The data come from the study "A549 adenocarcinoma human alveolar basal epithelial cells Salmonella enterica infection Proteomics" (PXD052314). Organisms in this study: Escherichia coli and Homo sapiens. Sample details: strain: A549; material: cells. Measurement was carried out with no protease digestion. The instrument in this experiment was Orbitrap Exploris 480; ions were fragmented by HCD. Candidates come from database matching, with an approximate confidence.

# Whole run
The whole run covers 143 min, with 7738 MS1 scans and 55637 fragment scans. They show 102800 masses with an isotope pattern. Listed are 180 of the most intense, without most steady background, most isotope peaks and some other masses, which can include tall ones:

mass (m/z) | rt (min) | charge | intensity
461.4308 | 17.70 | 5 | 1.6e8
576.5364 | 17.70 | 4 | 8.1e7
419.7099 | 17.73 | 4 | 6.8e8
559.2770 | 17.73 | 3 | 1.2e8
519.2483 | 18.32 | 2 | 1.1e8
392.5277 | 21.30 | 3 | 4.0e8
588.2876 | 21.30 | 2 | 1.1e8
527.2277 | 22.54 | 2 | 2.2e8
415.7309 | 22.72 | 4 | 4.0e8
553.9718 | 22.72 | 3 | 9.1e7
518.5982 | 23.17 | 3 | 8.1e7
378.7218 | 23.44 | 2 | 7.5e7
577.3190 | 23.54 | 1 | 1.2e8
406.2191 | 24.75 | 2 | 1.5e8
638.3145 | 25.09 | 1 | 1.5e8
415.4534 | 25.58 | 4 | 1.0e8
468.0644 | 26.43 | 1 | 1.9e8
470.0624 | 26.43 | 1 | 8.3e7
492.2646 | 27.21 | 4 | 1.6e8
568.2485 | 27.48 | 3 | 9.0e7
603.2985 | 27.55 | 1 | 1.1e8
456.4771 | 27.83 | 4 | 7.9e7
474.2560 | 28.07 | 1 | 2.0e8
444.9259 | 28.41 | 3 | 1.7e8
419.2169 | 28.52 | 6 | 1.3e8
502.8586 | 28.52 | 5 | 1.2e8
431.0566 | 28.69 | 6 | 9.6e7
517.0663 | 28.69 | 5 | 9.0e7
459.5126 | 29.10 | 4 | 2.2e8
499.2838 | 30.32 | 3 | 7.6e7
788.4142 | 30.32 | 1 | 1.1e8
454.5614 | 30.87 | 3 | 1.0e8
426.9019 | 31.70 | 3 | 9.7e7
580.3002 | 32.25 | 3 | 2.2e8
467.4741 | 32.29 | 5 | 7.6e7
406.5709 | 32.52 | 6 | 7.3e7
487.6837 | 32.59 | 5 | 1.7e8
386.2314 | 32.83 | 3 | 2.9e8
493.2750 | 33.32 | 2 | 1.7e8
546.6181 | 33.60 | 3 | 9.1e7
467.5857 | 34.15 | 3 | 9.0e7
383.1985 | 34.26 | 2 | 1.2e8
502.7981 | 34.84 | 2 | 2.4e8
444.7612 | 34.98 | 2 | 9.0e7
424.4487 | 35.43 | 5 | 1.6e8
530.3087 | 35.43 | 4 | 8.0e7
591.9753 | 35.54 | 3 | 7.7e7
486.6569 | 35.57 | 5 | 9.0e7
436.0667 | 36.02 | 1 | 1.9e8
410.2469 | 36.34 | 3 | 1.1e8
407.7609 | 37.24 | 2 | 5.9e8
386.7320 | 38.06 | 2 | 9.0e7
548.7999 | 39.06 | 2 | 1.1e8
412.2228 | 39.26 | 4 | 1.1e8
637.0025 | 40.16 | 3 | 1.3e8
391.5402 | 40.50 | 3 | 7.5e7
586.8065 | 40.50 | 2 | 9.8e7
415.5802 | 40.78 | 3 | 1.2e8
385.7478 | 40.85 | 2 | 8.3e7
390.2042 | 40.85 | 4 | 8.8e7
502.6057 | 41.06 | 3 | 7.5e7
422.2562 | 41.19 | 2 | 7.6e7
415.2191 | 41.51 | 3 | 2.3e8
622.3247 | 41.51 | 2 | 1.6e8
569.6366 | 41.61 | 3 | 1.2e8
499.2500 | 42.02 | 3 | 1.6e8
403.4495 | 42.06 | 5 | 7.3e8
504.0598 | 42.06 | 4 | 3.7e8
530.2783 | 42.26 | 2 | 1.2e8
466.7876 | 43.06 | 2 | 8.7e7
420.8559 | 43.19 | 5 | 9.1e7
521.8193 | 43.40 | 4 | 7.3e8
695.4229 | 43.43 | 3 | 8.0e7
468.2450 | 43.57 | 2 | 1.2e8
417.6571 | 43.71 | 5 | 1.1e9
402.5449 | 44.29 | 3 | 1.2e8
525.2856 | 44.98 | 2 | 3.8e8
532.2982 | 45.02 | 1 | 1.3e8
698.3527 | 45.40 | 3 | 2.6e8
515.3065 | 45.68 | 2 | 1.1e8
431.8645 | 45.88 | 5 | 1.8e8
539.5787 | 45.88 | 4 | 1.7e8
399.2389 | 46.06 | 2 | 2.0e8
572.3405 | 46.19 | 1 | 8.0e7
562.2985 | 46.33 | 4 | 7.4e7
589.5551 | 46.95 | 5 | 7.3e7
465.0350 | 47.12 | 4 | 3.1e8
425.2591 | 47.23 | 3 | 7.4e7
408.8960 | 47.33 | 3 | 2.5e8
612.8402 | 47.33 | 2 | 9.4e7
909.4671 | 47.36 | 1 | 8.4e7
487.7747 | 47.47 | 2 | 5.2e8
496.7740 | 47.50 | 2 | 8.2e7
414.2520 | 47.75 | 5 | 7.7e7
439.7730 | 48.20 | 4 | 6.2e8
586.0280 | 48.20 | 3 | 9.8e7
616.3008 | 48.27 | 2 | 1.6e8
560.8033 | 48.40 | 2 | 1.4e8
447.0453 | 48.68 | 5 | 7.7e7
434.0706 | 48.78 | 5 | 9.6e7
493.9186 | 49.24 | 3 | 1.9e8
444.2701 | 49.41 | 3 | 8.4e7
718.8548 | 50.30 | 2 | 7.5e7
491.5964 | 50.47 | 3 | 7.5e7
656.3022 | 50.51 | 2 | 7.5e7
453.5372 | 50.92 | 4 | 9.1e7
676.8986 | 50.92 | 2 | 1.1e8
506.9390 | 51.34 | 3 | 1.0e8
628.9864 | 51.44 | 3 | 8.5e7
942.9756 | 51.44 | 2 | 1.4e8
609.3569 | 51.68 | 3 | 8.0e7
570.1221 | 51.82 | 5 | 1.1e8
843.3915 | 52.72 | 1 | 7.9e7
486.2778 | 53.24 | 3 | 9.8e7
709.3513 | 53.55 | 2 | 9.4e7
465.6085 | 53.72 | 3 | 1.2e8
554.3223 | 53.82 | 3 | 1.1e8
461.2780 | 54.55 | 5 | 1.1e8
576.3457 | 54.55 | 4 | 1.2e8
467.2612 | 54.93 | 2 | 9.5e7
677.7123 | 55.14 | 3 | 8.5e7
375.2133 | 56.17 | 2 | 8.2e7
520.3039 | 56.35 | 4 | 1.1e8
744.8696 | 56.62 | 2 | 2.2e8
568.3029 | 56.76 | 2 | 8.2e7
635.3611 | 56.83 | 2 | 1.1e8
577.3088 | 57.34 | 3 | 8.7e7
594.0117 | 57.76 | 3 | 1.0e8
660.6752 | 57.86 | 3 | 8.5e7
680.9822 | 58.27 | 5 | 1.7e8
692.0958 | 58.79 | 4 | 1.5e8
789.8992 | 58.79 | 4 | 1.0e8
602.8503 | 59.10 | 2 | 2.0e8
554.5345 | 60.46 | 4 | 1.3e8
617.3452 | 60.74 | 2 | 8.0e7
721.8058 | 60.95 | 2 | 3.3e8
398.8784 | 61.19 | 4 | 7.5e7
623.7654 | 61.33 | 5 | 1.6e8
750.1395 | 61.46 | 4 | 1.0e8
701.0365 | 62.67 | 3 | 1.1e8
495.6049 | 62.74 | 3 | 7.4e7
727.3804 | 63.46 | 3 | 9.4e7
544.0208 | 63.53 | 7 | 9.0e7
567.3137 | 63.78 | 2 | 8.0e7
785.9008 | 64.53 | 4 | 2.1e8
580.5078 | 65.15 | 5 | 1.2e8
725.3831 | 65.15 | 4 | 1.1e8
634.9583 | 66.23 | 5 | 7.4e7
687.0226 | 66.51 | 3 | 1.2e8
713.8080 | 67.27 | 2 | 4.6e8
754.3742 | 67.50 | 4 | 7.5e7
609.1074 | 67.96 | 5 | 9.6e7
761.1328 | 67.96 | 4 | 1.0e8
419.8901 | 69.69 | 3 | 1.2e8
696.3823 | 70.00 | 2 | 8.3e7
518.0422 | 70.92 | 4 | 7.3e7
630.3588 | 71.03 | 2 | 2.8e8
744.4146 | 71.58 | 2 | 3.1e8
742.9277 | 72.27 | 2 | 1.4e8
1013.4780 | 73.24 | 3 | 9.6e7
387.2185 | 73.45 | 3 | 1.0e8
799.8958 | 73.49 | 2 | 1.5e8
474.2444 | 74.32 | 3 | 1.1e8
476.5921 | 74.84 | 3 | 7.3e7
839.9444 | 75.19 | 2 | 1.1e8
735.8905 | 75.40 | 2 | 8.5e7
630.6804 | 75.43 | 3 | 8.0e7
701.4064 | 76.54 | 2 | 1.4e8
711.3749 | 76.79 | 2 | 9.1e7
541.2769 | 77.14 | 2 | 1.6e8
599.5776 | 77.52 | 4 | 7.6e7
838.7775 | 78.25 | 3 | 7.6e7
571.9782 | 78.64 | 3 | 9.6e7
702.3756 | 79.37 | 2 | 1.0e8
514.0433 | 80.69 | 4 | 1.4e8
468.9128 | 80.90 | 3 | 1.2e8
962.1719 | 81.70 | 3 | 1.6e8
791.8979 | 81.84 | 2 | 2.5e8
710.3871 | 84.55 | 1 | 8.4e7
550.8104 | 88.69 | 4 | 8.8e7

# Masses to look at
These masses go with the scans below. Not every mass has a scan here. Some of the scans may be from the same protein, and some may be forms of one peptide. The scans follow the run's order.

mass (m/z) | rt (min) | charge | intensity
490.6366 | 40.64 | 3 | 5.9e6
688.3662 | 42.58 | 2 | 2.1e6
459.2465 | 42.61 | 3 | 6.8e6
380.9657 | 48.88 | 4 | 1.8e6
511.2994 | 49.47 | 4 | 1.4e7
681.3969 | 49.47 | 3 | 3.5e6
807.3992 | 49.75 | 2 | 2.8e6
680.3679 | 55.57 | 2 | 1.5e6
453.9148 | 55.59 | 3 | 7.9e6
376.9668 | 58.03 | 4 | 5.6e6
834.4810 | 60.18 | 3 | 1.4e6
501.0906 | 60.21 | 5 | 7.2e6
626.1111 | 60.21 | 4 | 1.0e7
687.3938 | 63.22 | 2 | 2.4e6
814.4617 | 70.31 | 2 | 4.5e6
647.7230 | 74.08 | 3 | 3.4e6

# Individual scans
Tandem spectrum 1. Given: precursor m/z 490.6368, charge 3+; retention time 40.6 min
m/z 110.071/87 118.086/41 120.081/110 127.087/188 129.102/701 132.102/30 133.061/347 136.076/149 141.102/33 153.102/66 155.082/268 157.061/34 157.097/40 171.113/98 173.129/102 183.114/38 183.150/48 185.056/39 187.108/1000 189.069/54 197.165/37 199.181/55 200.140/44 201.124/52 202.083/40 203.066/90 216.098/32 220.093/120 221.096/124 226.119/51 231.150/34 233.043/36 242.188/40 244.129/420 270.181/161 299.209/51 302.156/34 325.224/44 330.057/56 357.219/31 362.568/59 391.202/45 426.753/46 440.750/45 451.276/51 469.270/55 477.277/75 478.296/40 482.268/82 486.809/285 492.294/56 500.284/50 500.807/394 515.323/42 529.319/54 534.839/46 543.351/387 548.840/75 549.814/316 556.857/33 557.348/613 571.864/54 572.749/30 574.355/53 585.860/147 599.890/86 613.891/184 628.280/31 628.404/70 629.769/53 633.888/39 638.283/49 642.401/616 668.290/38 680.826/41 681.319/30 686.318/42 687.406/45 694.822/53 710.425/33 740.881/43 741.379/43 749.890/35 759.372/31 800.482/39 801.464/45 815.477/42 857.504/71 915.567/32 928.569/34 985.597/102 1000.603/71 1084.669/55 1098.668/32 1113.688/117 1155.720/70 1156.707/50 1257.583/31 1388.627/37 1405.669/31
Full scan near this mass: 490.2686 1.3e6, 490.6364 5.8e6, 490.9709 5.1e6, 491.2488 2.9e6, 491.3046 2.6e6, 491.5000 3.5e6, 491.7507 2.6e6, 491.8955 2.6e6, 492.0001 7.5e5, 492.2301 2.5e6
Assignments: [(120.08, "immonium F"), (141.10, "b3-H2O²⁺"), (183.11, "b2-NH3"), (187.11, "y2"), (200.14, "b2"), (226.12, "y3-H2O"), (244.13, "y3"), (299.21, "b3"), (451.28, "b8²⁺"), (492.29, "b9-NH3²⁺"), (500.81, "b9²⁺"), (548.84, "b10-NH3²⁺"), (557.35, "b10²⁺"), (613.89, "b11²⁺"), (633.89, "b12-NH3²⁺"), (642.40, "b12²⁺"), (1000.60, "b9"), (1113.69, "b10")]
Candidate sequences:
  KAVKGFRNVIIGPA, 0.99
Source protein: Protein-glutamine gamma-glutamyltransferase 2 (TGM2, P21980)

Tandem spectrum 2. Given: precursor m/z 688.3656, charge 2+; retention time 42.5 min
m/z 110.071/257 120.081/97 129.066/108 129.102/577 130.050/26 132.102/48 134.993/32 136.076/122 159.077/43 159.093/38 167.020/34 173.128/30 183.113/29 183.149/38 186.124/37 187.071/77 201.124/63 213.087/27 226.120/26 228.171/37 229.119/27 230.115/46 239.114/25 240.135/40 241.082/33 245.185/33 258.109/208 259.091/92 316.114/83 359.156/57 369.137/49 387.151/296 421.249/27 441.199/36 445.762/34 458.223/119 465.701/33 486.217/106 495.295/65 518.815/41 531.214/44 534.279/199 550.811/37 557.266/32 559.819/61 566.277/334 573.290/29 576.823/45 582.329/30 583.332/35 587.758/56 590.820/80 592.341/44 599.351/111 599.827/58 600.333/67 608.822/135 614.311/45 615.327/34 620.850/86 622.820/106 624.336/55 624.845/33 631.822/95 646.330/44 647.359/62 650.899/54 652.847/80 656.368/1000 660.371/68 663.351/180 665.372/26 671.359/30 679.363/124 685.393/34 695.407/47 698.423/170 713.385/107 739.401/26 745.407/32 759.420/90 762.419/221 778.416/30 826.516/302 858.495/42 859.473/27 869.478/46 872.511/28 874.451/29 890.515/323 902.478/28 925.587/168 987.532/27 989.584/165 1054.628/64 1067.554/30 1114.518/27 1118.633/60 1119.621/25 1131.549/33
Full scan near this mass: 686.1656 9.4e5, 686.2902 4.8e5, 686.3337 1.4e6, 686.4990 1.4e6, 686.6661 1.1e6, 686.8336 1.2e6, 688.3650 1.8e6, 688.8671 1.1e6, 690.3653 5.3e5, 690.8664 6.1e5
Assignments: [(129.07, "b2"), (132.10, "y1"), (230.12, "a3"), (245.19, "y2"), (258.11, "b3"), (316.11, "internal GEE"), (359.16, "a4"), (369.14, "b4-H2O"), (387.15, "b4"), (445.76, "y7²⁺"), (458.22, "a5"), (486.22, "b5"), (495.30, "y8²⁺"), (550.81, "y9-H2O²⁺"), (557.27, "b10-H2O²⁺"), (559.82, "y9²⁺"), (566.28, "b10²⁺"), (592.34, "y10-CH4SO²⁺"), (599.35, "y5-CH4SO"), (614.31, "b6"), (615.33, "y10-H2O²⁺"), (620.85, "y11-CH4SO²⁺"), (622.82, "b11²⁺"), (624.34, "y10²⁺"), (646.33, "y5-NH3"), (652.85, "y11²⁺"), (656.37, "precursor-CH4SO²⁺"), (663.35, "y5"), (679.36, "precursor-H2O²⁺"), (685.39, "a7"), (698.42, "y6-CH4SO"), (713.39, "b7"), (762.42, "y6"), (826.52, "y7-CH4SO"), (869.48, "b8"), (872.51, "y7-H2O"), (890.52, "y7"), (925.59, "y8-CH4SO"), (989.58, "y8"), (1054.63, "y9-CH4SO"), (1067.55, "b10-CH4SO"), (1114.52, "b10-NH3"), (1118.63, "y9"), (1131.55, "b10")]
Candidate sequences:
  AGEEVKVRM[+15.9949]DLL, 0.99
Source protein: Protein-glutamine gamma-glutamyltransferase 2 (TGM2, P21980)

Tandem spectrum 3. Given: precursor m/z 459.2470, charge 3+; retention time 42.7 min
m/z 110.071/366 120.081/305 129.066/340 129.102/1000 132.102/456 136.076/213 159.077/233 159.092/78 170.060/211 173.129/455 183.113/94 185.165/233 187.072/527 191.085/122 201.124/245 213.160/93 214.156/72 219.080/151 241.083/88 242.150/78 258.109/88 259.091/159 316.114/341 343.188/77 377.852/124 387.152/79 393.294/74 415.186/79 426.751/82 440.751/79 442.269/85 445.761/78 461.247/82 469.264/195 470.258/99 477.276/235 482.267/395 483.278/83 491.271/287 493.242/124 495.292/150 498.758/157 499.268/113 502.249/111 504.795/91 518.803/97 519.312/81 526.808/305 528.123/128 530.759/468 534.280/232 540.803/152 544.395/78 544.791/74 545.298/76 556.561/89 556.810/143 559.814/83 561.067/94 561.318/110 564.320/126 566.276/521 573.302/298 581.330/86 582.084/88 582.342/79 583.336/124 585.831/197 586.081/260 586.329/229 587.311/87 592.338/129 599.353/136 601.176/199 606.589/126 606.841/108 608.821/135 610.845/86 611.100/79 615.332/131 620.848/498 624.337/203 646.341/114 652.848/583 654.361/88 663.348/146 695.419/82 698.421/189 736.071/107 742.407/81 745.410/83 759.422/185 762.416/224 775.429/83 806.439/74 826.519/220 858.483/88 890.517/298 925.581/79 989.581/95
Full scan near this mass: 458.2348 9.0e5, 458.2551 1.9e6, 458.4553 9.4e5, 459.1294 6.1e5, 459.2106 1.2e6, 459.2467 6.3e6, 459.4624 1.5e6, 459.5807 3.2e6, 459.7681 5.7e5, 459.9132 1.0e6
Same neutral mass as scan 2, at another charge and at about the same time. Shared peaks include that scan's y6, y7, y7²⁺, y8, y8²⁺, y9²⁺, y10²⁺ and y11²⁺.
Assignments: [(129.07, "b2"), (132.10, "y1"), (258.11, "b3"), (387.15, "b4"), (445.76, "y7²⁺"), (495.29, "y8²⁺"), (559.81, "y9²⁺"), (566.28, "b10²⁺"), (592.34, "y10-CH4SO²⁺"), (599.35, "y5-CH4SO"), (615.33, "y10-H2O²⁺"), (620.85, "y11-CH4SO²⁺"), (624.34, "y10²⁺"), (652.85, "y11²⁺"), (663.35, "y5"), (698.42, "y6-CH4SO"), (762.42, "y6"), (826.52, "y7-CH4SO"), (890.52, "y7"), (925.58, "y8-CH4SO"), (989.58, "y8")]
Candidate sequences:
  AGEEVKVRM[+15.9949]DLL, 0.99
Source protein: Protein-glutamine gamma-glutamyltransferase 2 (TGM2, P21980)

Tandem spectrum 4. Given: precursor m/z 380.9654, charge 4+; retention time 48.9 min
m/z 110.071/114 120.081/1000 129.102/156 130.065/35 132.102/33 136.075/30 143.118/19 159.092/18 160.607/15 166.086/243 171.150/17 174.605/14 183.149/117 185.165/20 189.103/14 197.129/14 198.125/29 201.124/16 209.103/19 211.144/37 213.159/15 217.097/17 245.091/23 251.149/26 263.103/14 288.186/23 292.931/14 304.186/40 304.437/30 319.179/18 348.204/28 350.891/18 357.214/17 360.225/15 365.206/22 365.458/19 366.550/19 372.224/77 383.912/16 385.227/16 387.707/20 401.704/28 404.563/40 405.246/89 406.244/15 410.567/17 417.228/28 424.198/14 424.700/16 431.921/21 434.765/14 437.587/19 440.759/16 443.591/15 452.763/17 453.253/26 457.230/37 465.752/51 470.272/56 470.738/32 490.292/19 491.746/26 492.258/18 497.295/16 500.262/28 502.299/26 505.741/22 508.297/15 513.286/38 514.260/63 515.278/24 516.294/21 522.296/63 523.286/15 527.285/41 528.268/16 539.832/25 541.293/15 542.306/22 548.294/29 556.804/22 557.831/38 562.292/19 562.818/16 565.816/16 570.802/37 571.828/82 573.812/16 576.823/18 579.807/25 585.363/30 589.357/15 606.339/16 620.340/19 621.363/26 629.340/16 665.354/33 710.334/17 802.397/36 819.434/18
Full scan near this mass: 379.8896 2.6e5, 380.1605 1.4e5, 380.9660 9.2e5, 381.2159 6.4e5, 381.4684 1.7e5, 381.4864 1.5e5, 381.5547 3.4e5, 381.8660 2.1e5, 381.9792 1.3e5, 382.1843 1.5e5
Assignments: [(110.07, "immonium H"), (120.08, "immonium F"), (166.09, "y1"), (174.61, "b3²⁺"), (183.15, "a2"), (185.17, "internal LV-CO"), (211.14, "b2"), (213.16, "internal LV"), (251.15, "internal LH"), (263.10, "y2-NH3"), (348.20, "b3"), (360.23, "y6²⁺"), (401.70, "b7²⁺"), (465.75, "b8²⁺"), (513.29, "b9-H2O²⁺"), (522.30, "b9²⁺"), (562.82, "b10-H2O²⁺"), (571.83, "b10²⁺"), (621.36, "b11²⁺"), (802.40, "b7")]
Candidate sequences:
  PLHM[+15.9949]GLHKLVVNF, 0.99
Source protein: Protein-glutamine gamma-glutamyltransferase 2 (TGM2, P21980)

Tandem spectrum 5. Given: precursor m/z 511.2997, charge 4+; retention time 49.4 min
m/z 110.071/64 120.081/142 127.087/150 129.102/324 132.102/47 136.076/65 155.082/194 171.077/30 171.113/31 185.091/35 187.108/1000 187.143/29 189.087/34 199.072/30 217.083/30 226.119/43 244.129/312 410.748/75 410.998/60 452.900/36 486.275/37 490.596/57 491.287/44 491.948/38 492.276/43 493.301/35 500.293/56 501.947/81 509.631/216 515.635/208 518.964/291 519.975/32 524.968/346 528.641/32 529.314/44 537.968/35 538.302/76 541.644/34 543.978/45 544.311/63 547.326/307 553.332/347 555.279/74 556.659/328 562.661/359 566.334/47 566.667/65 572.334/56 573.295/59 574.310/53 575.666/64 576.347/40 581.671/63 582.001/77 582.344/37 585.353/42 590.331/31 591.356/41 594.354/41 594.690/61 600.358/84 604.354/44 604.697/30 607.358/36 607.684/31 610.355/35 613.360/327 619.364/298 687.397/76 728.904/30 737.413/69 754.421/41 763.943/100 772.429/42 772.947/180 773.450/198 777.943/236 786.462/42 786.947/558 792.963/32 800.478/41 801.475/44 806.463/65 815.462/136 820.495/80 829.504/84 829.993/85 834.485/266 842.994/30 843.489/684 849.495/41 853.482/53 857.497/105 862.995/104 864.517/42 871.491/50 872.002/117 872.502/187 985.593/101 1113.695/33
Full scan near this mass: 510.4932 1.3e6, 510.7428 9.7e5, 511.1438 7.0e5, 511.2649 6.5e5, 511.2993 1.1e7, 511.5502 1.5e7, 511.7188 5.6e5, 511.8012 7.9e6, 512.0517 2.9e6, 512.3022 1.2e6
Relative to scan 1, this peptide measures about 572.28 Da heavier. Shared peaks include scan 1's y2 and y3. Moved by the same mass, divided by the ion's charge: that scan's b2 to 772.43 (b7 here), b3 to 871.49 (b8 here), b8²⁺ to 737.41 (b13²⁺ here), b9²⁺ to 786.95 (b14²⁺ here), b10²⁺ to 843.49 (b15²⁺ here).
Assignments: [(120.08, "immonium F"), (127.09, "internal GP-CO"), (155.08, "internal GP"), (171.11, "internal AV"), (187.11, "y2"), (189.09, "a2"), (199.07, "b2-H2O"), (217.08, "b2"), (226.12, "y3-H2O"), (244.13, "y3"), (491.29, "b9-H2O²⁺"), (491.95, "b13³⁺"), (500.29, "b9²⁺"), (524.97, "b14³⁺"), (555.28, "b5-H2O"), (562.66, "b15³⁺"), (600.36, "b16³⁺"), (619.36, "b17³⁺"), (728.90, "b13-NH3²⁺"), (737.41, "b13²⁺"), (772.43, "b7"), (777.94, "b14-H2O²⁺"), (786.95, "b14²⁺"), (834.49, "b15-H2O²⁺"), (843.49, "b15²⁺"), (853.48, "b8-H2O"), (871.49, "b8")]
Candidate sequences:
  ESDKLKAVKGFRNVIIGPA, 0.99
Source protein: Protein-glutamine gamma-glutamyltransferase 2 (TGM2, P21980)

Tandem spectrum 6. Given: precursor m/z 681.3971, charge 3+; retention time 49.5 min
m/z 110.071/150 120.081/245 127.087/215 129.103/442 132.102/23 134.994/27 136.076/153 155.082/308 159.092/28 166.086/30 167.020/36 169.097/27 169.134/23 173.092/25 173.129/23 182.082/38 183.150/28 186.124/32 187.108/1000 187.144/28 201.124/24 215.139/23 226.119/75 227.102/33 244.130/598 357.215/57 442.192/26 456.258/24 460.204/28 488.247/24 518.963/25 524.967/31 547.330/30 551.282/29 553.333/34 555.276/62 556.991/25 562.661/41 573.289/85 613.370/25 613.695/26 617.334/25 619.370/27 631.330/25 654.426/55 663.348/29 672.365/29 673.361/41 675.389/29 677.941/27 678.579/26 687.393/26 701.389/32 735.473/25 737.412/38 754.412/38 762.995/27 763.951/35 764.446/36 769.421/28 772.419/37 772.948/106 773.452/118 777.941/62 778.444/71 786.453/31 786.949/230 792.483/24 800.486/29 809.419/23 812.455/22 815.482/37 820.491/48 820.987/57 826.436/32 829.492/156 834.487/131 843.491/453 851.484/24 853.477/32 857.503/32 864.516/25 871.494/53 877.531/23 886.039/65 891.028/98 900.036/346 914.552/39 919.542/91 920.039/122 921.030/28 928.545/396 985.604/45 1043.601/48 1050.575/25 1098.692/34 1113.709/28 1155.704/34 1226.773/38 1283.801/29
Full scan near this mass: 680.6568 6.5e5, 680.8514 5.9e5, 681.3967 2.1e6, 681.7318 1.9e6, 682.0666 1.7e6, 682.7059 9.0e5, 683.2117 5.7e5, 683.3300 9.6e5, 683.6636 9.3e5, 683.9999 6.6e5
Same neutral mass as scan 5, at another charge and at about the same time. The peaks in common include scan 5's b7, b8, b13²⁺, b14²⁺, b15²⁺, y2 and y3.
Assignments: [(120.08, "immonium F"), (127.09, "internal GP-CO"), (155.08, "internal GP"), (169.10, "y2-H2O"), (186.12, "internal KG"), (187.11, "y2"), (226.12, "y3-H2O"), (244.13, "y3"), (357.22, "y4"), (442.19, "b4-H2O"), (460.20, "b4"), (555.28, "b5-H2O"), (573.29, "b5"), (675.39, "precursor-H2O³⁺"), (701.39, "b6"), (737.41, "b13²⁺"), (754.41, "b7-H2O"), (772.42, "b7"), (777.94, "b14-H2O²⁺"), (778.44, "b14-NH3²⁺"), (786.95, "b14²⁺"), (834.49, "b15-H2O²⁺"), (843.49, "b15²⁺"), (853.48, "b8-H2O"), (871.49, "b8"), (891.03, "b16-H2O²⁺"), (900.04, "b16²⁺"), (919.54, "b17-H2O²⁺"), (920.04, "b17-NH3²⁺"), (928.55, "b17²⁺"), (1043.60, "y10")]
Candidate sequences:
  ESDKLKAVKGFRNVIIGPA, 0.99
Source protein: Protein-glutamine gamma-glutamyltransferase 2 (TGM2, P21980)

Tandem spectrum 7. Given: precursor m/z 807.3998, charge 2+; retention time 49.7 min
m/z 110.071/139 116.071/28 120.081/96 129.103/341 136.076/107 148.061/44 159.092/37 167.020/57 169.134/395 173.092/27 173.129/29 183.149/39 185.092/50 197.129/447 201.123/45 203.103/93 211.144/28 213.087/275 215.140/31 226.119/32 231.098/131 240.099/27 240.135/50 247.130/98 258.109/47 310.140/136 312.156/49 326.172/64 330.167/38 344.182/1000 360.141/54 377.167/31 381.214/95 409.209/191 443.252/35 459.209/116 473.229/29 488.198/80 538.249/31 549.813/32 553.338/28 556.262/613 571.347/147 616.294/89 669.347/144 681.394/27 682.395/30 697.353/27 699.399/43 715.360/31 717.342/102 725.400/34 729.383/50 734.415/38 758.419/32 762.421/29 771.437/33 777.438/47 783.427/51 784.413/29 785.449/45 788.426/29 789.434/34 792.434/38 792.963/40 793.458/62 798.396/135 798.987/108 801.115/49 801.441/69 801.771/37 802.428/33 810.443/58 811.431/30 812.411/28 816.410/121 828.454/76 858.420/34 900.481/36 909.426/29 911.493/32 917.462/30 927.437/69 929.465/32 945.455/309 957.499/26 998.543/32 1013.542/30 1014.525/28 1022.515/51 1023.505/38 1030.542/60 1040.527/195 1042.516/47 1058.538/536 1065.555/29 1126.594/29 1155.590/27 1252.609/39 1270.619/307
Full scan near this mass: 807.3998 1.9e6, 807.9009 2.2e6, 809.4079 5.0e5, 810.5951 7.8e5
Assignments: [(148.06, "y1"), (169.13, "internal PV-CO"), (173.13, "internal TV-CO"), (183.15, "internal IP-CO"), (197.13, "internal PV"), (201.12, "internal TV"), (203.10, "a2"), (211.14, "internal IP"), (213.09, "b2-H2O"), (231.10, "b2"), (240.10, "internal EQ-H2O"), (247.13, "y2"), (258.11, "internal EQ"), (310.14, "internal PDP"), (312.16, "internal DPV"), (326.17, "y3-H2O"), (330.17, "internal TVE"), (344.18, "y3"), (360.14, "b3"), (409.21, "internal PDPV"), (443.25, "internal TVEI"), (459.21, "y4"), (473.23, "b8²⁺"), (488.20, "b4"), (538.25, "y5-H2O"), (556.26, "y5"), (616.29, "b5"), (669.35, "y6"), (717.34, "b6"), (798.40, "y7"), (816.41, "b7"), (917.46, "a8"), (927.44, "b8-H2O"), (945.46, "b8"), (1030.54, "a9"), (1040.53, "b9-H2O"), (1058.54, "b9"), (1126.59, "y10"), (1155.59, "b10"), (1252.61, "b11-H2O"), (1270.62, "b11")]
Candidate sequences:
  TEEQKTVEIPDPVE, 0.99
Source protein: Protein-glutamine gamma-glutamyltransferase 2 (TGM2, P21980)

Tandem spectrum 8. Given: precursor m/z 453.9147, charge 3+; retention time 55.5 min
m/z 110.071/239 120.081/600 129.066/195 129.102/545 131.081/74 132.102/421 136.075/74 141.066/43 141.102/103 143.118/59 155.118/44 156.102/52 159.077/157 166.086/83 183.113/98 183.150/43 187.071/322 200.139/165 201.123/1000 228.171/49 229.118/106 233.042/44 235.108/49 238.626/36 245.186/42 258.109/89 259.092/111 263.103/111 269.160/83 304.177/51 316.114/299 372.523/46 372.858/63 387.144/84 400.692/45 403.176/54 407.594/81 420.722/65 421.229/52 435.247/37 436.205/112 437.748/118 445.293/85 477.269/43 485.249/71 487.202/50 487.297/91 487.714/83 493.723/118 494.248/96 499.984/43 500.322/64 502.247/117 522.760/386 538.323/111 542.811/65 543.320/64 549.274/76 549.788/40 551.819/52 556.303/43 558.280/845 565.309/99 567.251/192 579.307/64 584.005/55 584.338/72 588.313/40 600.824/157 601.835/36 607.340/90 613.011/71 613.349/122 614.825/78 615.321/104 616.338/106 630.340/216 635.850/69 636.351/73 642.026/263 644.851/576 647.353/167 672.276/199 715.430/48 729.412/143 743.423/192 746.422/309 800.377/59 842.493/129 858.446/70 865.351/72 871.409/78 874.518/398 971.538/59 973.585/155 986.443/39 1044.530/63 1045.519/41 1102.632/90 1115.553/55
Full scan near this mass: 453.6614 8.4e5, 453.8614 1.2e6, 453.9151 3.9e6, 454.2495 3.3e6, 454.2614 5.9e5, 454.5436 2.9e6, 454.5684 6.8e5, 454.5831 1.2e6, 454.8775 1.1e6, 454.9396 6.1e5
Relative to scan 2, this peptide measures about 15.99 Da lighter. Shared peaks include that scan's b2, b3, y1 and y2. Moved by the same mass, divided by the ion's charge: scan 2's b10 to 1115.55, b10²⁺ to 558.28, b11²⁺ to 614.83, y5 to 647.35, y6 to 746.42.
Assignments: [(129.07, "b2"), (132.10, "y1"), (245.19, "y2"), (258.11, "b3"), (316.11, "internal GEE"), (403.18, "internal RMD"), (435.25, "b8²⁺"), (487.30, "y8²⁺"), (502.25, "internal VRMD"), (542.81, "y9-H2O²⁺"), (549.27, "b10-H2O²⁺"), (551.82, "y9²⁺"), (558.28, "b10²⁺"), (607.34, "y10-H2O²⁺"), (614.83, "b11²⁺"), (615.32, "b11²⁺ 13C"), (616.34, "y10²⁺"), (635.85, "y11-H2O²⁺"), (636.35, "y11-H2O²⁺ 13C"), (644.85, "y11²⁺"), (647.35, "y5"), (746.42, "y6"), (874.52, "y7"), (973.59, "y8"), (1102.63, "y9"), (1115.55, "b10")]
Candidate sequences:
  AGEEVKVRMDLL, 0.99
Source protein: Protein-glutamine gamma-glutamyltransferase 2 (TGM2, P21980)
Probable co-eluting peptide: DIFDAKNACDHL (3+), giving b2 229.12, y2 269.16, y6 672.28, y7 800.38, y8 871.41, y9 986.44

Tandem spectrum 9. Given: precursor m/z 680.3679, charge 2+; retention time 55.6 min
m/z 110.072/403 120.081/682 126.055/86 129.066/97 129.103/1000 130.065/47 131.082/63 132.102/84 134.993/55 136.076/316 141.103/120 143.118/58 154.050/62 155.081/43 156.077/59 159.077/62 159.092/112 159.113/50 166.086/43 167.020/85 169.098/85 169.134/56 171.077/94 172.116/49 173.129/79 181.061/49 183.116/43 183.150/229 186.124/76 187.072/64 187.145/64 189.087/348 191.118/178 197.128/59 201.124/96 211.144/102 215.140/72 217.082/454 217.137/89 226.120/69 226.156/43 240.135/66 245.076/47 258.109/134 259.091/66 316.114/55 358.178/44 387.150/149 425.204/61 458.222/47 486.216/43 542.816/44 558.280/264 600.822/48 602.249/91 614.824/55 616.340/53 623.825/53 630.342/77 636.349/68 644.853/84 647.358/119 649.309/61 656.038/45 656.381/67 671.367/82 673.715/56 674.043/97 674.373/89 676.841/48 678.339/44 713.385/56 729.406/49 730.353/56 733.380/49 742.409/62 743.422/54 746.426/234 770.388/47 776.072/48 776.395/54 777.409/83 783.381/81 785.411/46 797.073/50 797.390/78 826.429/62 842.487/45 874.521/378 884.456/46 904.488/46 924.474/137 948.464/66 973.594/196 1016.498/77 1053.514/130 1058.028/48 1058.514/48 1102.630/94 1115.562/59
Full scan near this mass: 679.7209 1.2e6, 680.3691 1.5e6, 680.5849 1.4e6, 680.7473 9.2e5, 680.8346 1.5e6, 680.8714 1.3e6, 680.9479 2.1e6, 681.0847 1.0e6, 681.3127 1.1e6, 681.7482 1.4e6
The same neutral mass as scan 8, in a different charge state and at about the same time. The peaks in common include scan 8's y1, y5, y6, y7, y8, y9, y10²⁺ and y11²⁺.
Assignments: [(129.07, "b2"), (132.10, "y1"), (258.11, "b3"), (316.11, "internal GEE"), (387.15, "b4"), (486.22, "b5"), (542.82, "y9-H2O²⁺"), (558.28, "b10²⁺"), (614.82, "b11²⁺"), (616.34, "y10²⁺"), (644.85, "y11²⁺"), (647.36, "y5"), (671.37, "precursor-H2O²⁺"), (713.39, "b7"), (729.41, "y6-NH3"), (746.43, "y6"), (874.52, "y7"), (973.59, "y8"), (1102.63, "y9"), (1115.56, "b10")]
Candidate sequences:
  AGEEVKVRMDLL, 0.99
Source protein: Protein-glutamine gamma-glutamyltransferase 2 (TGM2, P21980)

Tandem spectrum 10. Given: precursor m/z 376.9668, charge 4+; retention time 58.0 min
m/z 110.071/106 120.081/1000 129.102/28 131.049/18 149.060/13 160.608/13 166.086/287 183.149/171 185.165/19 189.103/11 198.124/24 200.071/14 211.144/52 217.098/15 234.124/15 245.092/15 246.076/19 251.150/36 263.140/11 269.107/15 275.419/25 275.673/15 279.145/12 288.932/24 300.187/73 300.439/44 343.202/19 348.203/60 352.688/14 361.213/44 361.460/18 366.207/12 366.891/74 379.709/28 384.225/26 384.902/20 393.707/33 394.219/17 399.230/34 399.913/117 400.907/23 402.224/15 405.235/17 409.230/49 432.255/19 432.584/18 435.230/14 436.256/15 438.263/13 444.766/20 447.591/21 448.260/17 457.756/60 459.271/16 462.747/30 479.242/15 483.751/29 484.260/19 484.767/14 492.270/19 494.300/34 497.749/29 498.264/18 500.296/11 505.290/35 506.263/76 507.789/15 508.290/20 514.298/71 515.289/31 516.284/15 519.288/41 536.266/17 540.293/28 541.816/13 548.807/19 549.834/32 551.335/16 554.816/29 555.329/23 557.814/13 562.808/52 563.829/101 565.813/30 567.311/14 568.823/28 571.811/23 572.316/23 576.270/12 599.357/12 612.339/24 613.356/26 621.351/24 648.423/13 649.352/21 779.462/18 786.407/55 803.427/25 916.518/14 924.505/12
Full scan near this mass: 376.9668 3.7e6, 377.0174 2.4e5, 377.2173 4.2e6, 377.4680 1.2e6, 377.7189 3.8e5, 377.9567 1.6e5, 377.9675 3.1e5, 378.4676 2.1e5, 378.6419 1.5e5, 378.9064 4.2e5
Against scan 4, this peptide measures about 15.99 Da lighter. The peaks in common include scan 4's b2, b3 and y1. Shifted by that mass, divided by the ion's charge: scan 4's b7 to 786.41, b7²⁺ to 393.71, b8²⁺ to 457.76, b9²⁺ to 514.30, b10²⁺ to 563.83.
Assignments: [(110.07, "immonium H"), (120.08, "immonium F"), (166.09, "y1"), (183.15, "a2"), (211.14, "b2"), (251.15, "internal LH"), (269.11, "internal HM"), (343.20, "b9³⁺"), (348.20, "b3"), (393.71, "b7²⁺"), (457.76, "b8²⁺"), (479.24, "b4"), (505.29, "b9-H2O²⁺"), (514.30, "b9²⁺"), (536.27, "b5"), (563.83, "b10²⁺"), (613.36, "b11²⁺"), (621.35, "a6"), (649.35, "b6"), (786.41, "b7")]
Candidate sequences:
  PLHMGLHKLVVNF, 0.99
Source protein: Protein-glutamine gamma-glutamyltransferase 2 (TGM2, P21980)

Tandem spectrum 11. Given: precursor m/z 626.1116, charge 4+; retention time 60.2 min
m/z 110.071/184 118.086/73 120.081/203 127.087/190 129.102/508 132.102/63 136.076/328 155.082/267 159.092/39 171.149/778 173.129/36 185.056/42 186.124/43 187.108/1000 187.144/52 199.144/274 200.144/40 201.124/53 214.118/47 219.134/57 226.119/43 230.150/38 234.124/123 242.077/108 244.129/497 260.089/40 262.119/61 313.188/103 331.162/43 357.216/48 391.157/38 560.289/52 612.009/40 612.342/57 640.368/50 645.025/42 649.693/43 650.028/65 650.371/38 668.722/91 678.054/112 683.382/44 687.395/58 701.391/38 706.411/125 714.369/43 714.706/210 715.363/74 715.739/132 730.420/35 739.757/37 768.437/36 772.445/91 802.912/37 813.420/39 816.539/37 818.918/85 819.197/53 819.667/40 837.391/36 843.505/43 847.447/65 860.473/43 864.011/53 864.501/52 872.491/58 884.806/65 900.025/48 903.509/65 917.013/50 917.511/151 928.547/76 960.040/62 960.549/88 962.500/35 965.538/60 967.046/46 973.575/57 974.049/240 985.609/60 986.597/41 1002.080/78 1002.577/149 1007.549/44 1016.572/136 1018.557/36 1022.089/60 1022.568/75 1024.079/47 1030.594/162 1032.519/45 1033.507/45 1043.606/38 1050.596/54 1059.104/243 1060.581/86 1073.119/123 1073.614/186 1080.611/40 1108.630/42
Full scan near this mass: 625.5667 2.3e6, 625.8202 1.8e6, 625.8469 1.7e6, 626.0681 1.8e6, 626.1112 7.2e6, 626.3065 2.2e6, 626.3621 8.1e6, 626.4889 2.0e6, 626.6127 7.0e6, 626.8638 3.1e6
Compared with scan 5, this peptide measures about 459.25 Da heavier. Shared peaks include that scan's y2 and y3. Shifted by that mass, divided by the ion's charge: that scan's b13²⁺ to 967.05 (b17²⁺ here), b13³⁺ to 645.03 (b17³⁺ here), b14²⁺ to 1016.57 (b18²⁺ here), b14³⁺ to 678.05 (b18³⁺ here), b15²⁺ to 1073.12 (b19²⁺ here).
Assignments: [(120.08, "immonium F"), (171.15, "a2"), (187.11, "y2"), (199.14, "b2"), (226.12, "y3-H2O"), (244.13, "y3"), (313.19, "b3"), (331.16, "internal SDK"), (357.22, "y4"), (645.03, "b17³⁺"), (678.05, "b18³⁺"), (715.74, "b19³⁺"), (730.42, "y20³⁺"), (768.44, "y21³⁺"), (772.45, "b21³⁺"), (967.05, "b17²⁺"), (986.60, "y9"), (1007.55, "b18-H2O²⁺"), (1016.57, "b18²⁺"), (1032.52, "b9"), (1043.61, "y10"), (1073.12, "b19²⁺"), (1073.61, "b19²⁺ 13C")]
Candidate sequences:
  VVNFESDKLKAVKGFRNVIIGPA, 0.90
Source protein: Protein-glutamine gamma-glutamyltransferase 2 (TGM2, P21980)

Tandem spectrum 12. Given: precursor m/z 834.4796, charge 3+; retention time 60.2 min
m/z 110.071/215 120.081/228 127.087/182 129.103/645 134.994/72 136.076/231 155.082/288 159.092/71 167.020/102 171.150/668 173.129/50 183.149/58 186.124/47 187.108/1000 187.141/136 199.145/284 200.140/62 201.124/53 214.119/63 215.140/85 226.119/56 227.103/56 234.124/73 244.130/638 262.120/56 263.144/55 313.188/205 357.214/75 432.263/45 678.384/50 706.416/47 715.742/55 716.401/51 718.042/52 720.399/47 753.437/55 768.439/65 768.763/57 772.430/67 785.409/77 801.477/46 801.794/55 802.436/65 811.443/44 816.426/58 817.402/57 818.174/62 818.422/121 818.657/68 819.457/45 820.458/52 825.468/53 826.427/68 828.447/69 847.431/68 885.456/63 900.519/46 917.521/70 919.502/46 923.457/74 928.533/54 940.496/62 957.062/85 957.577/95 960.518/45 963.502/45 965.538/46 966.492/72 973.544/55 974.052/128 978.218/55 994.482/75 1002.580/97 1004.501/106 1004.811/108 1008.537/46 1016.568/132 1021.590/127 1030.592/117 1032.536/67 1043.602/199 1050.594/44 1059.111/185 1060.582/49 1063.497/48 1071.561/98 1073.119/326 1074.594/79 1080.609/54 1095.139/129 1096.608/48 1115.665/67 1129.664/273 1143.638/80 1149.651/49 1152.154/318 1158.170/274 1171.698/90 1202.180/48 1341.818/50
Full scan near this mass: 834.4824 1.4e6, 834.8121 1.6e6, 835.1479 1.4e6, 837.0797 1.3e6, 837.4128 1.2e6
The same neutral mass as scan 11, in a different charge state and at about the same time. Shared peaks include that scan's b9, b18²⁺, b19²⁺, y2, y3, y4, y10 and y21³⁺.
Assignments: [(120.08, "immonium F"), (127.09, "internal GP-CO"), (155.08, "internal GP"), (171.15, "a2"), (186.12, "internal KG"), (187.11, "y2"), (199.15, "b2"), (200.14, "internal KA"), (214.12, "internal VN"), (226.12, "y3-H2O"), (234.12, "internal NF-CO"), (244.13, "y3"), (262.12, "internal NF"), (313.19, "b3"), (357.21, "y4"), (432.26, "internal VKGF"), (768.44, "y21³⁺"), (957.06, "y18²⁺"), (1016.57, "b18²⁺"), (1021.59, "y19²⁺"), (1032.54, "b9"), (1043.60, "y10"), (1073.12, "b19²⁺"), (1095.14, "y20²⁺"), (1129.66, "b20²⁺"), (1143.64, "y21-NH3²⁺"), (1149.65, "b21-NH3²⁺"), (1152.15, "y21²⁺"), (1158.17, "b21²⁺"), (1171.70, "y11"), (1341.82, "y13")]
Candidate sequences:
  VVNFESDKLKAVKGFRNVIIGPA, 0.99
Source protein: Protein-glutamine gamma-glutamyltransferase 2 (TGM2, P21980)

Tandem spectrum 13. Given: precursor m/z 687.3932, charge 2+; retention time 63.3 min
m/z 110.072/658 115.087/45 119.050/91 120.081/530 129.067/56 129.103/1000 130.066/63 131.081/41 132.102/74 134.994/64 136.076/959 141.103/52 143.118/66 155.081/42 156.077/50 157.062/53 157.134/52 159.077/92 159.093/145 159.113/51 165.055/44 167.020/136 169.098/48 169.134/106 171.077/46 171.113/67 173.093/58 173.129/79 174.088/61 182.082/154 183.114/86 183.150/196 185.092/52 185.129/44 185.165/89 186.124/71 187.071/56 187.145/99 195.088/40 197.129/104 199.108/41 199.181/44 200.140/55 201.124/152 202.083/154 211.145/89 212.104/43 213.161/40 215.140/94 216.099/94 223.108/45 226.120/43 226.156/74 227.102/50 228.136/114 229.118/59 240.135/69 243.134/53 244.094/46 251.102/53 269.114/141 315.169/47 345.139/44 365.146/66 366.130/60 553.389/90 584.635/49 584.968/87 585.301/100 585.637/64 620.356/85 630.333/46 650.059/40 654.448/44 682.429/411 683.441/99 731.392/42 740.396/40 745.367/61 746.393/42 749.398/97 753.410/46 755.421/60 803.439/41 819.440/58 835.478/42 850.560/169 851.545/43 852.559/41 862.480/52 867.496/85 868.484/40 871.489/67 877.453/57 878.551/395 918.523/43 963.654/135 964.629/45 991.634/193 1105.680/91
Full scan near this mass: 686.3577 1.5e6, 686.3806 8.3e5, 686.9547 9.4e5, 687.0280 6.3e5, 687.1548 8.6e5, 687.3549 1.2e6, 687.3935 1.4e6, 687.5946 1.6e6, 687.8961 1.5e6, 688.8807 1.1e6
Assignments: [(136.08, "immonium Y"), (182.08, "y1"), (251.10, "y2-H2O"), (269.11, "y2"), (315.17, "internal INS"), (365.15, "y3-H2O"), (366.13, "y3-NH3"), (553.39, "b5"), (682.43, "b6"), (850.56, "a8"), (878.55, "b8"), (991.63, "b9"), (1105.68, "b10")]
Candidate sequences:
  RALLVEPVINSY, 0.99
Source protein: Protein-glutamine gamma-glutamyltransferase 2 (TGM2, P21980)

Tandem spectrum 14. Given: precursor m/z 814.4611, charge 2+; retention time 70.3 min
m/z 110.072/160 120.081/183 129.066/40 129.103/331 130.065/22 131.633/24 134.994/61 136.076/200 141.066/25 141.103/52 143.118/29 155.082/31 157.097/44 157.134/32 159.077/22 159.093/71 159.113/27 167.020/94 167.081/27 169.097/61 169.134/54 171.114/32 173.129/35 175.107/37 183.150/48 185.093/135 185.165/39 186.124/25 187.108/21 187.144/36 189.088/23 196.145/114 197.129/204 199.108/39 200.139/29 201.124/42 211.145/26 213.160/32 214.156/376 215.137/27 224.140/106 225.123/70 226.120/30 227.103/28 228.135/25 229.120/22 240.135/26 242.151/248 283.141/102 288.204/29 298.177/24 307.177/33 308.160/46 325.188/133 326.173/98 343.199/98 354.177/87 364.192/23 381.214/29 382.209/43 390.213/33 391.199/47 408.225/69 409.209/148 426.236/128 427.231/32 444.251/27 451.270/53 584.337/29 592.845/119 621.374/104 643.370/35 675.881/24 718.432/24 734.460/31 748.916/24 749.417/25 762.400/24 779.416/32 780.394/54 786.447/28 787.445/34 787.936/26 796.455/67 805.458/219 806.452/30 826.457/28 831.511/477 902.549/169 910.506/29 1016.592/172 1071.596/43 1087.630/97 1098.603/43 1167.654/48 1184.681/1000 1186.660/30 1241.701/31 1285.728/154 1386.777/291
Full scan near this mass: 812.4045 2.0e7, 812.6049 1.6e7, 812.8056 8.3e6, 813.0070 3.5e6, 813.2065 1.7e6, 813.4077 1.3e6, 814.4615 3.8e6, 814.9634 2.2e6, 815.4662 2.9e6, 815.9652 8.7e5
Assignments: [(136.08, "immonium Y"), (141.10, "internal PA-CO"), (143.12, "internal IG-CO"), (169.10, "internal PA"), (171.11, "internal IG"), (183.15, "internal PI-CO"), (199.11, "internal TP"), (211.15, "internal PI"), (214.16, "a2"), (224.14, "b2-H2O"), (225.12, "b2-NH3"), (242.15, "b2"), (283.14, "internal PAN"), (288.20, "y2"), (325.19, "b3-H2O"), (326.17, "b3-NH3"), (343.20, "b3"), (354.18, "internal PANA"), (426.24, "b4-H2O"), (444.25, "b4"), (451.27, "y3"), (584.34, "y11-NH3²⁺"), (592.85, "y11²⁺"), (621.37, "y5"), (643.37, "y12²⁺"), (734.46, "y6"), (748.92, "b14²⁺"), (749.42, "b14²⁺ 13C"), (780.39, "b8-NH3"), (805.46, "precursor-H2O²⁺"), (831.51, "y7"), (902.55, "y8"), (1016.59, "y9"), (1087.63, "y10"), (1167.65, "y11-NH3"), (1184.68, "y11"), (1285.73, "y12"), (1386.78, "y13")]
Candidate sequences:
  QLTTPANAPIGLYRL, 0.99
Source protein: Protein-glutamine gamma-glutamyltransferase 2 (TGM2, P21980)

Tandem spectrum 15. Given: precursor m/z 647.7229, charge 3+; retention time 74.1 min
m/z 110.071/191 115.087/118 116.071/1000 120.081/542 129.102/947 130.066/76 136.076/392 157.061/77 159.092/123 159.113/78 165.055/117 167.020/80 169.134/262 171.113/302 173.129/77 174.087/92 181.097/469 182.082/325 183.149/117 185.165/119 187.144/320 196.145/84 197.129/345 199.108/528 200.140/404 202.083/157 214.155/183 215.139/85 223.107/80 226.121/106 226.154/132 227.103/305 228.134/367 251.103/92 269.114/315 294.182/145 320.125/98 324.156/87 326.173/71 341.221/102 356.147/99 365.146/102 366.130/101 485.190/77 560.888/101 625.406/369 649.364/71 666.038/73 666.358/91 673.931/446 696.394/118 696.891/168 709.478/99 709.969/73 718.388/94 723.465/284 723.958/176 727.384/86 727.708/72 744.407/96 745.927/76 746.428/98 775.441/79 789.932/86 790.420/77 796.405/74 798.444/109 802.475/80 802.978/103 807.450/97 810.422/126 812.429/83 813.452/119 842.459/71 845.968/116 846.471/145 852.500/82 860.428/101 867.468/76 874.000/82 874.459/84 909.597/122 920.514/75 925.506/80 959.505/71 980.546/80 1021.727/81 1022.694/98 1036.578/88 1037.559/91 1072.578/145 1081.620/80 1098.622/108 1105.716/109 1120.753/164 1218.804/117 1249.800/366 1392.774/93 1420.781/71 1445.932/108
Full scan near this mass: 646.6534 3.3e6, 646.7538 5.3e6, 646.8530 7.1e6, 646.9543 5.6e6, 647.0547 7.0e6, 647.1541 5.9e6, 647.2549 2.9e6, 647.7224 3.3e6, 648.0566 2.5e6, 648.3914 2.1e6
Against scan 13, this peptide measures about 567.38 Da heavier. Recurring here: that scan's y1 and y2. Shifted by that mass: scan 13's b5 to 1120.75 (b10 here), b6 to 1249.80 (b11 here), b8 to 1445.93 (b13 here).
Assignments: [(136.08, "immonium Y"), (182.08, "y1"), (200.14, "a2"), (226.15, "b4-H2O²⁺"), (228.13, "b2"), (251.10, "y2-H2O"), (269.11, "y2"), (326.17, "internal VEP"), (341.22, "b3"), (365.15, "y3-H2O"), (366.13, "y3-NH3"), (560.89, "b10²⁺"), (625.41, "b11²⁺"), (673.93, "b12²⁺"), (723.47, "b13²⁺"), (1120.75, "b10"), (1249.80, "b11"), (1445.93, "b13")]
Candidate sequences:
  NLIKVRALLVEPVINSY, 0.99
Source protein: Protein-glutamine gamma-glutamyltransferase 2 (TGM2, P21980)

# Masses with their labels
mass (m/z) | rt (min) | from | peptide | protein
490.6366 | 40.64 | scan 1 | KAVKGFRNVIIGPA | TGM2
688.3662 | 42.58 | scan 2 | AGEEVKVRM[+15.9949]DLL | TGM2
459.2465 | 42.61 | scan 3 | AGEEVKVRM[+15.9949]DLL | TGM2
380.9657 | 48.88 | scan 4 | PLHM[+15.9949]GLHKLVVNF | TGM2
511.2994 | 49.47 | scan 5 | ESDKLKAVKGFRNVIIGPA | TGM2
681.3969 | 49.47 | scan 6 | ESDKLKAVKGFRNVIIGPA | TGM2
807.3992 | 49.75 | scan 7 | TEEQKTVEIPDPVE | TGM2
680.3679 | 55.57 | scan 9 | AGEEVKVRMDLL | TGM2
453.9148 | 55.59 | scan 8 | AGEEVKVRMDLL | TGM2
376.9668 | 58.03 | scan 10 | PLHMGLHKLVVNF | TGM2
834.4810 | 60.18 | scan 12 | VVNFESDKLKAVKGFRNVIIGPA | TGM2
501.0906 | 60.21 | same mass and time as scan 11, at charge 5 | VVNFESDKLKAVKGFRNVIIGPA | TGM2
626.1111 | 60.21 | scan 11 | VVNFESDKLKAVKGFRNVIIGPA | TGM2
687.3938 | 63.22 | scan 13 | RALLVEPVINSY | TGM2
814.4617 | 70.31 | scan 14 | QLTTPANAPIGLYRL | TGM2
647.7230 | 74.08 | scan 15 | NLIKVRALLVEPVINSY | TGM2

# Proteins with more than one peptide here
- Scans 1, 2, 3, 4, 5, 6, 7, 8, 9, 10, 11, 12, 13, 14 and 15: 9 peptides of Protein-glutamine gamma-glutamyltransferase 2 (TGM2, P21980). These scans cover residues 103-117, 559-575 and 630-687 of its 687 residues.